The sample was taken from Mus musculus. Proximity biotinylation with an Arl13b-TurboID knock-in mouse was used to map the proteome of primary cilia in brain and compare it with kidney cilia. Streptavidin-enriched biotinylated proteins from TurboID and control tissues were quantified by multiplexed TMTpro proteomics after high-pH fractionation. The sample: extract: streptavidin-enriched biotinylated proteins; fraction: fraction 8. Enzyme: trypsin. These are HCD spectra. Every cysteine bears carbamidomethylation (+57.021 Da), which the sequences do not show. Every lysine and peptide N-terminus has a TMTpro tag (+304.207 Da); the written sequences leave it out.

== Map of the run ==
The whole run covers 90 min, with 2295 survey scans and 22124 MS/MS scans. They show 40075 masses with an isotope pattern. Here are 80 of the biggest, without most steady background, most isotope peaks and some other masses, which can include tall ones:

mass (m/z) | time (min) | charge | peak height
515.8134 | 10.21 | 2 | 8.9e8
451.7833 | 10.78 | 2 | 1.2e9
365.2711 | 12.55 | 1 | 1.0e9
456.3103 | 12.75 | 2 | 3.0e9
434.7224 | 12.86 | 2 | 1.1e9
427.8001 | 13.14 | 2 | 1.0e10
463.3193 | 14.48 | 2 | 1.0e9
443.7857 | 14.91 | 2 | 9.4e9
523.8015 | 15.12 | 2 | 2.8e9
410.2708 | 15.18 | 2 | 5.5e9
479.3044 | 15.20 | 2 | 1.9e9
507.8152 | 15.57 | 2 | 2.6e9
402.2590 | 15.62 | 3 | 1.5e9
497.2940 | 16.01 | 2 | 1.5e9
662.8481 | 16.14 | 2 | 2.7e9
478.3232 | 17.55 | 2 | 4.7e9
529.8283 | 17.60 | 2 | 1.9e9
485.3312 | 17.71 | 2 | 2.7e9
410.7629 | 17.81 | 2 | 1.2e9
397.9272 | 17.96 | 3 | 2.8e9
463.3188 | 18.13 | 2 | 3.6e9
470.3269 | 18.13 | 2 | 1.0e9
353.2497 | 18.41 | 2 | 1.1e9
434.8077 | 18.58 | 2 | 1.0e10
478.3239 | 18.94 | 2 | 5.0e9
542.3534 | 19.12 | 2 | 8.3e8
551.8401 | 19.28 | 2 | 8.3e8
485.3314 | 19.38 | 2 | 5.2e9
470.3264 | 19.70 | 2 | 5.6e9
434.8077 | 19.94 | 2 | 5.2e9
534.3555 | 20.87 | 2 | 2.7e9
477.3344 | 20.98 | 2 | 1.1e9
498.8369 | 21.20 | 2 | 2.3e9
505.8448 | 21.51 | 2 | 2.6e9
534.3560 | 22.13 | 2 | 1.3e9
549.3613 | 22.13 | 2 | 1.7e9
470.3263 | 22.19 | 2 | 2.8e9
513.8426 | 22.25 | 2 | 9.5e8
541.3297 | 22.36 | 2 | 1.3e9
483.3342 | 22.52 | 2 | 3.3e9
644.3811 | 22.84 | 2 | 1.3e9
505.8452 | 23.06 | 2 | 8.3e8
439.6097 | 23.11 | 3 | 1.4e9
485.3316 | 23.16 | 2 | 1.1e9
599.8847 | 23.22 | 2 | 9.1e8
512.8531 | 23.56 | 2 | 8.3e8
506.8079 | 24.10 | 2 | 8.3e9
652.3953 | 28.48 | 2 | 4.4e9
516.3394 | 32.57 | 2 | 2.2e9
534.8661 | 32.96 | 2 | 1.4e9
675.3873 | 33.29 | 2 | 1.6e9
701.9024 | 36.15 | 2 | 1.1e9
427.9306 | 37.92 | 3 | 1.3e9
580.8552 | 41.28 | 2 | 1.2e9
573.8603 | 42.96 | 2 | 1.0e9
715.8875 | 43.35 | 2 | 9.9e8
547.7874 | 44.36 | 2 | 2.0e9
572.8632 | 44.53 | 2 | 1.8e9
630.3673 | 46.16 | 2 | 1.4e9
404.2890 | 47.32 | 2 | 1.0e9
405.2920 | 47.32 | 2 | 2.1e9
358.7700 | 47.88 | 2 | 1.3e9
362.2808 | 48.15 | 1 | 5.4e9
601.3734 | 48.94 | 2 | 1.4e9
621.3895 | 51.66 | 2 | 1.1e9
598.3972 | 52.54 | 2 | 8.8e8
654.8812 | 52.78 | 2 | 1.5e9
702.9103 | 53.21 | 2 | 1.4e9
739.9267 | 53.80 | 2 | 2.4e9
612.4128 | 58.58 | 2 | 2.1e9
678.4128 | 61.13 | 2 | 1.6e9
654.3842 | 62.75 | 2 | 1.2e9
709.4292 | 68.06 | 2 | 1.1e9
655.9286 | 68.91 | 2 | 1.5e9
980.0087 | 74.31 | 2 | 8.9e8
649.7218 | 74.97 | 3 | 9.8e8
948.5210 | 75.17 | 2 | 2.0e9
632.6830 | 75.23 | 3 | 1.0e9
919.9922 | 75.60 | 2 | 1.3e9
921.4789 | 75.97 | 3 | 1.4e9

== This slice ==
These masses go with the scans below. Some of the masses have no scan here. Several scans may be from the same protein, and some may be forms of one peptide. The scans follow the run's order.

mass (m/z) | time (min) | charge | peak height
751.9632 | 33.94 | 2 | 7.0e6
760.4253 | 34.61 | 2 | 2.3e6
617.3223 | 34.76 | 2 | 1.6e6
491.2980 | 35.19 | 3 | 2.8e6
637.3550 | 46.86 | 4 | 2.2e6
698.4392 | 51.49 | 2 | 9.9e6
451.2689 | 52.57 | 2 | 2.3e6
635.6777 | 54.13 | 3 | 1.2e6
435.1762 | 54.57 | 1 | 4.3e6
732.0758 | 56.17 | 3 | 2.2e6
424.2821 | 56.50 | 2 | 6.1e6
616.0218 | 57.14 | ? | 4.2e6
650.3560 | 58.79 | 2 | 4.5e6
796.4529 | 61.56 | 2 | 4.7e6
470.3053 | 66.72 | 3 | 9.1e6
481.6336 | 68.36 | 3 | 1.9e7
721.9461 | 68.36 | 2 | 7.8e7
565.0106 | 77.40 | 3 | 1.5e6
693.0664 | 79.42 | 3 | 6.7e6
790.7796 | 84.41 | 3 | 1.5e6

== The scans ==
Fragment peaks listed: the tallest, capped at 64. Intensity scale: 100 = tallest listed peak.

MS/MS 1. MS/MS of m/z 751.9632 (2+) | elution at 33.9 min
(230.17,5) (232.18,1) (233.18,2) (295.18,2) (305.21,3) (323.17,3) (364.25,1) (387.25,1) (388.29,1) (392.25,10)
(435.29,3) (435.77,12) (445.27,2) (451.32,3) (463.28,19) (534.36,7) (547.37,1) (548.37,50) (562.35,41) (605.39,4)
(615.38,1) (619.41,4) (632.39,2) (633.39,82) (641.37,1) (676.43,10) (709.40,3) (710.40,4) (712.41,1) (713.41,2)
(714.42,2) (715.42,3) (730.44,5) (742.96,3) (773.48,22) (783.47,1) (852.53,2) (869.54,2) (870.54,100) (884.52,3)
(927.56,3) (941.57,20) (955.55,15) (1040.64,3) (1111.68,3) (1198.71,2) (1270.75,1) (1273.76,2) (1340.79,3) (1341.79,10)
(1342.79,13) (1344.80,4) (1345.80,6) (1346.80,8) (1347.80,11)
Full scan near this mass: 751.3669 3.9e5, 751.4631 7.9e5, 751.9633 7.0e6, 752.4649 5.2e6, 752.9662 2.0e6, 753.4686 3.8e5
Ranked matches:
1. SAVAPPGAPK	99%
Annotation: 870.54 (y6), 633.39 (b4), 548.37 (y2), 562.35 (b3), 773.48 (y5), 941.57 (y7), 463.28 (b2), 955.55 (b8), 435.77 (y6(2+)), 676.43 (y4), 392.25 (b1), 534.36 (a3), 730.44 (b5), 619.41 (y3), 605.39 (a4), 305.21 (cleaved tag), 742.96 (prec-H2O(2+)), 323.17 (int(APPG)), 451.32 (y1), 884.52 (b7), 1040.64 (y8), 927.56 (a8), 1111.68 (y9), 435.29 (a2), 445.27 (b2-H2O), 387.25 (y5(2+)), 364.25 (a1), 615.38 (b4-H2O)

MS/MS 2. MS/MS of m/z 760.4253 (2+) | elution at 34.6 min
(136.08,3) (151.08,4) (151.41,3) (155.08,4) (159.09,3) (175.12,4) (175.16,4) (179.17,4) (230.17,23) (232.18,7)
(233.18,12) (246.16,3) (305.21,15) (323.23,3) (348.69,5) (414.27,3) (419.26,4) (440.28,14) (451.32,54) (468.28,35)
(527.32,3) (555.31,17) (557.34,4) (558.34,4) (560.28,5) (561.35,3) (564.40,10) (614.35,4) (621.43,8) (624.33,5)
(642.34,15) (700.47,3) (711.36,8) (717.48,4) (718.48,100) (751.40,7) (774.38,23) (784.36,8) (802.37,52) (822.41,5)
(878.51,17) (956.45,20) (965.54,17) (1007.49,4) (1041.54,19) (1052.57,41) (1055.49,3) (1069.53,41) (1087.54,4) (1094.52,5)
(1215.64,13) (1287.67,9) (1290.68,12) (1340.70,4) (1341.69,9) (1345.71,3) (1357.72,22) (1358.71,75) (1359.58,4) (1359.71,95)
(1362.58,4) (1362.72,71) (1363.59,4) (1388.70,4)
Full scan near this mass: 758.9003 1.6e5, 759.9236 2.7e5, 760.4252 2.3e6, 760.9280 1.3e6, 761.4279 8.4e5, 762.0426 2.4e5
Ranked matches:
1. YSSCPGIK	99%
Annotation: 718.48 (y4), 451.32 (y1), 802.37 (b4), 1052.57 (y7), 1069.53 (b7), 468.28 (b1), 774.38 (a4), 956.45 (b6), 1041.54 (a7), 965.54 (y6), 878.51 (y5), 555.31 (b2), 642.34 (b3), 305.21 (cleaved tag), 440.28 (a1), 564.40 (y2), 621.43 (y3), 784.36 (b4-H2O), 624.33 (b3-H2O), 155.08 (int(PG)), 614.35 (a3), 527.32 (a2), 136.08 (Y immonium), 700.47 (y4-H2O)

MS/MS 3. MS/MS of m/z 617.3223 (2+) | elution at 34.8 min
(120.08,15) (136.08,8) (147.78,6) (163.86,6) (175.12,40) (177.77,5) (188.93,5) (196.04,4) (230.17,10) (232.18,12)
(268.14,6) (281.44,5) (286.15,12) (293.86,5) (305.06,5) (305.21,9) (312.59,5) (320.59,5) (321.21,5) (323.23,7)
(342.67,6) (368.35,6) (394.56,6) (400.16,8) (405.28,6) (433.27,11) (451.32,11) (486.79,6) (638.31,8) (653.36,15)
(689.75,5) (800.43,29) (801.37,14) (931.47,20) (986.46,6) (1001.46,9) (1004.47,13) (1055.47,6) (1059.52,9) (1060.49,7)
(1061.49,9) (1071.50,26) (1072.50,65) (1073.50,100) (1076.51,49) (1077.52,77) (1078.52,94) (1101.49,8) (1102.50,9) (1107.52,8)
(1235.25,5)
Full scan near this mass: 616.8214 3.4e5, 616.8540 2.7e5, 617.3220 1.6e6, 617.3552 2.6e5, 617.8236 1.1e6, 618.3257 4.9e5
Ranked matches:
1. QYGFMQR	98%
Annotation: 175.12 (y1), 800.43 (b4), 931.47 (b5), 120.08 (F immonium), 653.36 (b3), 801.37 (y6), 286.15 (y2-NH3), 433.27 (b1), 305.21 (cleaved tag), 1059.52 (b6), 136.08 (Y immonium), 638.31 (y5), 405.28 (a1)

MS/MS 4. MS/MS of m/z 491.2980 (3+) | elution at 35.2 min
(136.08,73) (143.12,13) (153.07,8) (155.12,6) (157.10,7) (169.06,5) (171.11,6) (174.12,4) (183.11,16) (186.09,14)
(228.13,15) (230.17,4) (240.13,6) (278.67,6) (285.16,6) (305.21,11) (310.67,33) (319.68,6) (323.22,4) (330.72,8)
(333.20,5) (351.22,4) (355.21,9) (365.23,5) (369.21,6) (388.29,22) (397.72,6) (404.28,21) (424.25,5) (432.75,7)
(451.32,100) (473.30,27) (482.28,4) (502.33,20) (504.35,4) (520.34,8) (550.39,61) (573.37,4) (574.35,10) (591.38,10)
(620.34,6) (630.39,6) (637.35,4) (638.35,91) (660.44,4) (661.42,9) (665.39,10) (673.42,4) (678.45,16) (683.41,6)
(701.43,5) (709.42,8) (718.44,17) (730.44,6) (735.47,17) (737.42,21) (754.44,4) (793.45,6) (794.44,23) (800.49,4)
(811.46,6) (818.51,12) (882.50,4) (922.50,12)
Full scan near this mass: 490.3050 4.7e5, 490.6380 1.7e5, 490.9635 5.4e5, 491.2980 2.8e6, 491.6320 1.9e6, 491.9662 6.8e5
Ranked matches:
1. VSM(ox)VGQVK	99%
Annotation: 451.32 (y1), 638.35 (b3), 550.39 (y2), 473.30 (b2-H2O), 794.44 (b5), 404.28 (b1), 737.42 (b4), 735.47 (y4), 718.44 (y4-NH3), 678.45 (y3), 228.13 (int(QV)), 186.09 (int(GQ)), 922.50 (b6), 305.21 (cleaved tag), 574.35 (b3-CH4SO), 661.42 (y3-NH3), 709.42 (a4), 157.10 (int(VG)), 730.44 (b5-CH4SO), 285.16 (int(VGQ)), 620.34 (b3-H2O), 660.44 (y3-H2O), 673.42 (b4-CH4SO)

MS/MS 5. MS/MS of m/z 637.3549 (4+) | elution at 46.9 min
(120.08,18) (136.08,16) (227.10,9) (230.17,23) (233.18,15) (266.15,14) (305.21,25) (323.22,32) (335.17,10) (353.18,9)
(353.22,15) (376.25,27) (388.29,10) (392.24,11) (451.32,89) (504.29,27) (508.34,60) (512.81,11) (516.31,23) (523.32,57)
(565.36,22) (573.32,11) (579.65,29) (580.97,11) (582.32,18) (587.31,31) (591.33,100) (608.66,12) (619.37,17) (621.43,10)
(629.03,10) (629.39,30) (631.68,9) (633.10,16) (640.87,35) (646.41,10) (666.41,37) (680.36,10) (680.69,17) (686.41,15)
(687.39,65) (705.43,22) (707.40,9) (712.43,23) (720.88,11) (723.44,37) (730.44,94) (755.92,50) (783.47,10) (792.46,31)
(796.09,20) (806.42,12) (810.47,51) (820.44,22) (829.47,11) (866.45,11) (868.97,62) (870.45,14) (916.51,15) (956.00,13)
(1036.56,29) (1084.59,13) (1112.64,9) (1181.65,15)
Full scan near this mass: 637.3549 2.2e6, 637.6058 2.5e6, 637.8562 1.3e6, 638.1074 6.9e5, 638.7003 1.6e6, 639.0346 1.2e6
Ranked matches:
1. AFLSSPEHVNRPINGN(deam)GK	70%
2. AFLSSPEHVNRPIN(deam)GNGK	20%
3. AFLSSPEHVN(deam)RPINGNGK	5%
The fragments leave the site open.
Annotation for the leading candidate: 451.32 (y1), 687.39 (y10(2+)), 868.97 (y13(2+)), 508.34 (y2), 523.32 (b2), 810.47 (b5), 755.92 (y11(2+)), 723.44 (b4), 587.31 (b8(2+)), 792.46 (b5-H2O), 1036.56 (b7), 579.65 (y13(3+)), 504.29 (y11(3+)), 376.25 (b1), 305.21 (cleaved tag), 705.43 (b4-H2O), 820.44 (b12(2+)), 120.08 (F immonium), 680.69 (b16(3+) iso1), 633.10 (prec-NH3(4+)), 956.00 (y15(2+)), 608.66 (y14(3+)), 680.36 (b16(3+)), 227.10 (int(PE))

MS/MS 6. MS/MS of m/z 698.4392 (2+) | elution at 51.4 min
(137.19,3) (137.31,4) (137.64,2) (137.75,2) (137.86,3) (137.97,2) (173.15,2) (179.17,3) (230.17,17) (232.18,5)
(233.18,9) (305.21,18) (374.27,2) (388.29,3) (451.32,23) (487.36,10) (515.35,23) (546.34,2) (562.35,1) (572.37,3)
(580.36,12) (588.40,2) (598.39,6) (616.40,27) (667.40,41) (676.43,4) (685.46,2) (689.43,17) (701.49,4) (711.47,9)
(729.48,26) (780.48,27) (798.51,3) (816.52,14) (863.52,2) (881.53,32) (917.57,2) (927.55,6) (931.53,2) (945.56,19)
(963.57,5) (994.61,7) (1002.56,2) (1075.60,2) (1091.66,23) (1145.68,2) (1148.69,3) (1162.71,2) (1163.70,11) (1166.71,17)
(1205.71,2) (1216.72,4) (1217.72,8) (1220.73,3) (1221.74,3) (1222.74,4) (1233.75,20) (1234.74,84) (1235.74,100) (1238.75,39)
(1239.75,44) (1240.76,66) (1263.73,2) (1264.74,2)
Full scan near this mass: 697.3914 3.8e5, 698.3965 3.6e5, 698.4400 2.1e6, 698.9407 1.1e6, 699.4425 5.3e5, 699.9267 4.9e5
Ranked matches:
1. PLTLSEK	99%
Annotation: 667.40 (y3), 881.53 (y5), 616.40 (b3), 780.48 (y4), 729.48 (b4), 515.35 (b2), 451.32 (y1), 945.56 (b6), 305.21 (cleaved tag), 689.43 (prec-H2O(2+)), 816.52 (b5), 580.36 (y2), 487.36 (a2), 711.47 (b4-H2O), 994.61 (y6), 927.55 (b6-H2O), 598.39 (b3-H2O), 701.49 (a4), 798.51 (b5-H2O), 917.57 (a6), 588.40 (a3), 863.52 (y5-H2O), 374.27 (a1), 562.35 (y2-H2O)

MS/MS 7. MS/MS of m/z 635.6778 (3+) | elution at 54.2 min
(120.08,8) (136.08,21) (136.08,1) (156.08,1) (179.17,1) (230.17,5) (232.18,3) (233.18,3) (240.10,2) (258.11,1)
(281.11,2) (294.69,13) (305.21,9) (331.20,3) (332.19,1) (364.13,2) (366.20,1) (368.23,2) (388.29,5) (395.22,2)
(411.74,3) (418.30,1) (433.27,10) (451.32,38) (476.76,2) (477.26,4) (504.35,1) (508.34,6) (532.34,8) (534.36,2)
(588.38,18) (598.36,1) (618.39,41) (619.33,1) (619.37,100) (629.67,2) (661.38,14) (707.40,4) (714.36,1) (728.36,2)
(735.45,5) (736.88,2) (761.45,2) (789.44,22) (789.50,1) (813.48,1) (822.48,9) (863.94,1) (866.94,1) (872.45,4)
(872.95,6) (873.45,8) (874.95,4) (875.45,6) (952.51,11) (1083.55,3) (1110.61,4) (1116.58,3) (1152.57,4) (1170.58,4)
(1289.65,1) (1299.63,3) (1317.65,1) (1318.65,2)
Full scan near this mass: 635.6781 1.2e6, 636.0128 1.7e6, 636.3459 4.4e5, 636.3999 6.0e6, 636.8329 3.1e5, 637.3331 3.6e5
Ranked matches:
1. QVEQYMSFHK	99%
Annotation: 451.32 (y1), 789.44 (b4), 136.08 (Y immonium), 588.38 (y2), 661.38 (b3), 294.69 (y2(2+)), 952.51 (b5), 433.27 (b1), 822.48 (y4), 305.21 (cleaved tag), 532.34 (b2), 120.08 (F immonium), 735.45 (y3), 1170.58 (b7), 1152.57 (b7-H2O), 477.26 (y5(2+)), 1083.55 (b6), 1299.63 (b8-H2O), 1116.58 (y6), 411.74 (y4(2+)), 1318.65 (b8 iso1), 728.36 (y9-NH3(2+)), 736.88 (y9(2+)), 761.45 (a4), 240.10 (int(EQ-H2O)), 368.23 (y3(2+)), 629.67 (prec-H2O(3+)), 1317.65 (b8), 504.35 (a2), 1289.65 (a8), 258.11 (int(EQ))

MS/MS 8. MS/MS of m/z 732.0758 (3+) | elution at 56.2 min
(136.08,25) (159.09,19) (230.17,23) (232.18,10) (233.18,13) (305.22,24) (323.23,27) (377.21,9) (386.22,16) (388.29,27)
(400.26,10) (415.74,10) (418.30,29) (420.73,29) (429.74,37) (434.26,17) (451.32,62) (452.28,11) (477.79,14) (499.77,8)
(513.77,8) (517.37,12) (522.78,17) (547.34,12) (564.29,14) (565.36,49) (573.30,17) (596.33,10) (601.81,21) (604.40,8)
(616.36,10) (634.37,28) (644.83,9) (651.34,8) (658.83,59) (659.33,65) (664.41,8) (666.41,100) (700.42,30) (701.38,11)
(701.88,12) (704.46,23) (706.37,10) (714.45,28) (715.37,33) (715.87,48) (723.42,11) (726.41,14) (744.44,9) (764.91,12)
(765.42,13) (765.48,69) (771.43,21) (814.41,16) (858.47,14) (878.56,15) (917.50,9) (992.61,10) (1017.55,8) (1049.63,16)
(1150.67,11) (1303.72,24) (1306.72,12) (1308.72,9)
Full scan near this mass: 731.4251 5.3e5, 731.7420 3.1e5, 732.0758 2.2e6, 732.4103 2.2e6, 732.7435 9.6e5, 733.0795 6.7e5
Ranked matches:
1. EISHSWTGNLVTNK	99%
Annotation: 666.41 (y3), 765.48 (y4), 659.33 (b9(2+) iso1), 451.32 (y1), 658.83 (b9(2+)), 565.36 (y2), 715.87 (b10(2+) iso1), 429.74 (b5(2+)), 715.37 (b10(2+)), 420.73 (b5-H2O(2+)), 634.37 (b3), 305.22 (cleaved tag), 771.43 (b4), 601.81 (b8(2+)), 159.09 (W immonium), 434.26 (b1), 573.30 (b7(2+)), 522.78 (b6(2+)), 386.22 (b4(2+)), 1049.63 (y7), 878.56 (y5), 564.29 (b7-H2O(2+)), 858.47 (b5), 764.91 (b11(2+)), 547.34 (b2), 1150.67 (y8), 616.36 (b3-H2O), 706.37 (b10-H2O(2+)), 992.61 (y6), 377.21 (b4-H2O(2+)), 513.77 (b6-H2O(2+))

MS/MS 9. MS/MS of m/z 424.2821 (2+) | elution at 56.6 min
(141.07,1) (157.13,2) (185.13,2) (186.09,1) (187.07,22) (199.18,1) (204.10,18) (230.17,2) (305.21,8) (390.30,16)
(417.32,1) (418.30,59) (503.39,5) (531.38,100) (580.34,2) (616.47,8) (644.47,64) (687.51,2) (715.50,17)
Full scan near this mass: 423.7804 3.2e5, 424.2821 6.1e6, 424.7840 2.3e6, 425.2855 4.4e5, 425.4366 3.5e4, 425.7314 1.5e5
Ranked matches: not identified

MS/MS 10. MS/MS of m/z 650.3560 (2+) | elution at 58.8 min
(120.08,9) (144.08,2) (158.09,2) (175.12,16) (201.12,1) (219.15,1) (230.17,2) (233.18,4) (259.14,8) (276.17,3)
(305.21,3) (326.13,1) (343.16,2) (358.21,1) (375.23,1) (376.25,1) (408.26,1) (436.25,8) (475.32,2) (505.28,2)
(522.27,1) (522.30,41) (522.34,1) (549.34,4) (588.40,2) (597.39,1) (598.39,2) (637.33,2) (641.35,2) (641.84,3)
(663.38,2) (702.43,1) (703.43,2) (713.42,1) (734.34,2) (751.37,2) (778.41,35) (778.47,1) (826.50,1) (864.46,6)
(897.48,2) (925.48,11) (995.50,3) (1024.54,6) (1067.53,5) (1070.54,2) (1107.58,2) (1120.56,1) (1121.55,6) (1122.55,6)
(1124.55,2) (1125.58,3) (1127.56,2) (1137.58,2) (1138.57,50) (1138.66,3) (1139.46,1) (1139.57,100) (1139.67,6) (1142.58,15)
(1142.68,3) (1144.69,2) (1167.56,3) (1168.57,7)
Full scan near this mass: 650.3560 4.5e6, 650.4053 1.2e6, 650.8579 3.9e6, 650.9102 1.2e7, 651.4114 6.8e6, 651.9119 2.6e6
Ranked matches:
1. MLNDFVTR	99%
Annotation: 522.30 (y4), 778.41 (b4), 175.12 (y1), 925.48 (b5), 120.08 (F immonium), 436.25 (b1), 259.14 (y2-NH3), 1024.54 (b6), 864.46 (y7), 549.34 (b2), 305.21 (cleaved tag), 641.84 (prec-NH3(2+)), 276.17 (y2), 158.09 (y1-NH3), 734.34 (y6-NH3), 637.33 (y5), 663.38 (b3), 641.35 (prec-H2O(2+)), 343.16 (int(LND)), 1107.58 (b7-H2O), 751.37 (y6), 505.28 (y4-NH3), 897.48 (a5), 375.23 (y3), 358.21 (y3-NH3), 201.12 (int(VT)), 408.26 (a1)

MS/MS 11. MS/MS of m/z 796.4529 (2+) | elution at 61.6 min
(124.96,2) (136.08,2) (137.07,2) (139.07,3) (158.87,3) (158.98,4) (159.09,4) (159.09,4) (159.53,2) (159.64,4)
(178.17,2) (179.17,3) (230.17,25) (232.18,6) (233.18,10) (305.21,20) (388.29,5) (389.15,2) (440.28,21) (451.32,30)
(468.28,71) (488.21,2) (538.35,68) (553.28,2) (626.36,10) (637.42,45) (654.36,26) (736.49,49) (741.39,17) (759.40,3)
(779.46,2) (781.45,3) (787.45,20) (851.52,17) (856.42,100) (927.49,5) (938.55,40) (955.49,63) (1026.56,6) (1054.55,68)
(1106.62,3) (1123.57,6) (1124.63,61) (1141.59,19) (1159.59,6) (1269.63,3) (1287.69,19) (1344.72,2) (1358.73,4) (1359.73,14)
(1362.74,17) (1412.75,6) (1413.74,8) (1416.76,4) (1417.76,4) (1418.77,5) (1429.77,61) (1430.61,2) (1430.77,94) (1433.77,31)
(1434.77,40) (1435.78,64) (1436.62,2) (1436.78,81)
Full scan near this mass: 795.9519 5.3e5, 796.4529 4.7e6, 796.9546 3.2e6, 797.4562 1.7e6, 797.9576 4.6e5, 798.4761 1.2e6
Ranked matches:
1. YWSDVVSK	99%
Annotation: 856.42 (b4), 468.28 (b1), 1054.55 (b6), 538.35 (y2), 955.49 (b5), 1124.63 (y7), 736.49 (y4), 637.42 (y3), 938.55 (y6), 451.32 (y1), 654.36 (b2), 440.28 (a1), 787.45 (prec-H2O(2+)), 305.21 (cleaved tag), 1141.59 (b7), 851.52 (y5), 741.39 (b3), 626.36 (a2), 1123.57 (b7-H2O), 1026.56 (a6), 927.49 (a5), 159.09 (W immonium), 1106.62 (y7-H2O), 136.08 (Y immonium), 488.21 (int(WSDV)), 389.15 (int(WSD))

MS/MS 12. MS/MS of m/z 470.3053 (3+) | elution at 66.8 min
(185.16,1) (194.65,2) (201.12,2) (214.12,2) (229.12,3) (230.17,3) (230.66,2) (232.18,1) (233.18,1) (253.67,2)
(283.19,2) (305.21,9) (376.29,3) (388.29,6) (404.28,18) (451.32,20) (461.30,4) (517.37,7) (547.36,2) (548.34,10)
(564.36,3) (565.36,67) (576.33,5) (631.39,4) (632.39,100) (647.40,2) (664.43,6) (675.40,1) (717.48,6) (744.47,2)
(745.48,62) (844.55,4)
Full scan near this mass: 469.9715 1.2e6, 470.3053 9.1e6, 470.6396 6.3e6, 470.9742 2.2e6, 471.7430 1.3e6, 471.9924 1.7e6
Ranked matches:
1. VIDLVNK	99%
Annotation: 632.39 (b3), 565.36 (y2), 745.48 (b4), 451.32 (y1), 404.28 (b1), 548.34 (y2-NH3), 305.21 (cleaved tag), 517.37 (b2), 664.43 (y3), 717.48 (a4), 844.55 (b5), 376.29 (a1), 229.12 (int(ID)), 647.40 (y3-NH3), 283.19 (y2(2+)), 201.12 (int(ID-CO)), 214.12 (int(VN)), 547.36 (y2-H2O)

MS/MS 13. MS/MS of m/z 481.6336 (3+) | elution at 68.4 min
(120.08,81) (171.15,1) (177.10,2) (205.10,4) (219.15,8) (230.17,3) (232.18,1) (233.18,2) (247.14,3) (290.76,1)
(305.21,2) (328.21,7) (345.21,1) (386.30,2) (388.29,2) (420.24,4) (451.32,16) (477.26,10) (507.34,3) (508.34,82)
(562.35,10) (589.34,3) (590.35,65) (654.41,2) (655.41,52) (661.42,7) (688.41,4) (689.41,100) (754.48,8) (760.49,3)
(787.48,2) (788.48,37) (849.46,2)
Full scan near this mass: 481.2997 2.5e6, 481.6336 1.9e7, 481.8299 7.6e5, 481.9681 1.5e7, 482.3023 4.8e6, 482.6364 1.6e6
Ranked matches:
1. DGLVVFGK	99%
Annotation: 689.41 (b4), 508.34 (y2), 120.08 (F immonium), 590.35 (b3), 655.41 (y3), 788.48 (b5), 451.32 (y1), 477.26 (b2), 562.35 (a3), 219.15 (int(VF-CO)), 754.48 (y4), 328.21 (y3(2+)), 661.42 (a4), 420.24 (b1), 205.10 (int(FG)), 247.14 (int(VF)), 760.49 (a5), 177.10 (int(FG-CO)), 305.21 (cleaved tag)

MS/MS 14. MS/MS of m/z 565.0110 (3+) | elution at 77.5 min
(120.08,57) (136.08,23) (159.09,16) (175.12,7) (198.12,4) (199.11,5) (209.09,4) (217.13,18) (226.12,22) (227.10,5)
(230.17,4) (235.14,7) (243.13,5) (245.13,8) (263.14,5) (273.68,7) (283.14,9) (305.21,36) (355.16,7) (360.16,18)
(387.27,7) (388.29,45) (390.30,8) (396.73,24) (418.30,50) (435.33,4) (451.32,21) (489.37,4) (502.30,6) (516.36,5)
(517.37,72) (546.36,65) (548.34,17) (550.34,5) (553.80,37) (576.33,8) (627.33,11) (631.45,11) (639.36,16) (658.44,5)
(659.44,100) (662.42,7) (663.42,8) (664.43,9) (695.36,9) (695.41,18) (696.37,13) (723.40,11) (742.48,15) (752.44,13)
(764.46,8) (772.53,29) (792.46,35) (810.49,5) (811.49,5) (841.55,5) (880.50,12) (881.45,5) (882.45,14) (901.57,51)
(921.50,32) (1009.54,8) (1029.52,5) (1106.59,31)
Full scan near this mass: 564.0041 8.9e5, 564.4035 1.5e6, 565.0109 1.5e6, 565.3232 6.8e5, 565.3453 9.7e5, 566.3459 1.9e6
Ranked matches:
1. LQLLEPFD(-h2o)K	90%
Annotation: 659.44 (b3), 546.36 (b2), 120.08 (F immonium), 901.57 (b5), 418.30 (b1), 305.21 (cleaved tag), 792.46 (y4), 921.50 (y5), 772.53 (b4), 396.73 (y4(2+)), 451.32 (y1), 217.13 (int(PF-CO)), 695.41 (y3), 548.34 (y2), 631.45 (a3), 390.30 (a1), 245.13 (int(PF)), 227.10 (int(EP)), 243.13 (int(LE)), 199.11 (int(EP-CO)), 209.09 (int(EP-H2O))

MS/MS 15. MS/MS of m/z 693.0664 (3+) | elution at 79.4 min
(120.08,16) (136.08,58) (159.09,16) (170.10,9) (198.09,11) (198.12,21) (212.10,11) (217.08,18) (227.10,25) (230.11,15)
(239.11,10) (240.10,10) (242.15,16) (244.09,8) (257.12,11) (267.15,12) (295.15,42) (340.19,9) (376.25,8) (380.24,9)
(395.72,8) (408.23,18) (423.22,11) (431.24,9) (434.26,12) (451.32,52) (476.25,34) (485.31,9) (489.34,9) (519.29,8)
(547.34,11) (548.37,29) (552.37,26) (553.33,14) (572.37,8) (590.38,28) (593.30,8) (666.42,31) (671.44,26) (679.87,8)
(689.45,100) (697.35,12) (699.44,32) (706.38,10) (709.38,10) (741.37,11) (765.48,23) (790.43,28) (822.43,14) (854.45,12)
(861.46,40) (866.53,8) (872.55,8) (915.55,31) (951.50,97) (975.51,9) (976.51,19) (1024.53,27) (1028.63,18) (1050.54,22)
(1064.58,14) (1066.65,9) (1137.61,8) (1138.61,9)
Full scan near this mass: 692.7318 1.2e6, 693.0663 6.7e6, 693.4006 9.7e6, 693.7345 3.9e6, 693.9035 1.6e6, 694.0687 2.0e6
Ranked matches:
1. EIQDAYLQLFTK	99%
Annotation: 136.08 (Y immonium), 451.32 (y1), 861.46 (b5), 476.25 (int(AYLQ)), 699.44 (y3), 790.43 (b4), 1024.53 (b6), 552.37 (y2), 120.08 (F immonium), 434.26 (b1), 547.34 (b2), 1138.61 (b7 iso1), 1137.61 (b7)

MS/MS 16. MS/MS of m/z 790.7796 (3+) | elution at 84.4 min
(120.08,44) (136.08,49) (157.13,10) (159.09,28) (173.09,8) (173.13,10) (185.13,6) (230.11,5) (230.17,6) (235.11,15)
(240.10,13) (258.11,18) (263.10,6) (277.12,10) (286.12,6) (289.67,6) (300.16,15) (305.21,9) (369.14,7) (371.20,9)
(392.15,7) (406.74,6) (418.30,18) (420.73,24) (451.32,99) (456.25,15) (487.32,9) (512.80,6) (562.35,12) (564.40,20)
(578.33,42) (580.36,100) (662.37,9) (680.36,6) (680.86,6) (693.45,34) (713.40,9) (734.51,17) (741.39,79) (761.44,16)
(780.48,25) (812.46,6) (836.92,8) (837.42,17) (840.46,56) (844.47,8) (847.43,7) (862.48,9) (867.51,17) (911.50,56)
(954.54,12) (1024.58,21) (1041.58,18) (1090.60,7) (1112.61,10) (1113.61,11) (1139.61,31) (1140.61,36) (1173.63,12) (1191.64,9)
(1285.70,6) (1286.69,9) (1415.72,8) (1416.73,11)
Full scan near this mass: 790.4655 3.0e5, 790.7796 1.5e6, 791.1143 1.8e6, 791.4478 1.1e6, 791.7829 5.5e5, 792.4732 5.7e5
Ranked matches:
1. EEVVTIDTWMQGLLK	99%
Annotation: 451.32 (y1), 159.09 (W immonium), 564.40 (y2), 734.51 (y4), 761.44 (b4), 1173.63 (b8-H2O), 305.21 (cleaved tag), 1191.64 (b8), 862.48 (b5), 662.37 (b3), 844.47 (b5-H2O), 1090.60 (b7)

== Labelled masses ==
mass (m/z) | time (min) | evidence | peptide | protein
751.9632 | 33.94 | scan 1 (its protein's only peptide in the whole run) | SAVAPPGAPK | Gspt1 (rests on one peptide)
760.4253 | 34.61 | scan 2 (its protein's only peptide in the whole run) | YSSCPGIK | Inpp5e (rests on one peptide)
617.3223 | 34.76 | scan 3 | QYGFMQR | Hcn1
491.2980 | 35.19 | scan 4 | VSM(ox)VGQVK | Ppme1
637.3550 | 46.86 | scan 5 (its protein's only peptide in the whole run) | AFLSSPEHVNRPINGN(deam)GK (site uncertain) | Gstp2 (or a close relative) (rests on one peptide)
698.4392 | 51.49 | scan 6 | PLTLSEK | Aco2
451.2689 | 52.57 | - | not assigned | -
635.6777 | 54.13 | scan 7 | QVEQYMSFHK | Hcn1 (or a close relative)
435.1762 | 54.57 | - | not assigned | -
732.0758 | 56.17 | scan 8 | EISHSWTGNLVTNK | Lta4h
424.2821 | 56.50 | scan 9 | not assigned | -
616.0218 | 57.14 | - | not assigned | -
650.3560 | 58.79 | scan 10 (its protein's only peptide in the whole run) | MLNDFVTR | Dop1b (rests on one peptide)
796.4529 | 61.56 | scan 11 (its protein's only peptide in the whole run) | YWSDVVSK | Tex2 (rests on one peptide)
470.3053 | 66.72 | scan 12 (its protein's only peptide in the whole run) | VIDLVNK | Letm1 (rests on one peptide)
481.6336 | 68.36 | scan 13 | DGLVVFGK | Scrn1
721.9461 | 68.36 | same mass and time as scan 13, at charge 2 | DGLVVFGK | Scrn1
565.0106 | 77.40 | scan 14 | LQLLEPFD(-h2o)K | Aco2
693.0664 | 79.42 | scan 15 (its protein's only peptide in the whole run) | EIQDAYLQLFTK | Prex1 (rests on one peptide)
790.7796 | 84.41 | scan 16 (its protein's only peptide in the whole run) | EEVVTIDTWMQGLLK | Gstp2 (or a close relative) (rests on one peptide)

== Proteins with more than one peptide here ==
- Scans 3 and 7: 2 peptides of Potassium/sodium hyperpolarization-activated cyclic nucleotide-gated channel 1 (Hcn1, O88704). These scans cover residues 79-85 and 402-411 of its 910 residues. 1 of the peptides could also come from a close relative.
- Scans 5 and 16: 2 peptides of Glutathione S-transferase P 2 (Gstp2, P46425). These scans cover residues 31-45 and 192-209 of its 210 residues. Each could also come from a close relative.
- Scans 6 and 14: 2 peptides of Aconitate hydratase, mitochondrial (Aco2, Q99KI0). These scans cover residues 62-68 and 565-573 of its 780 residues.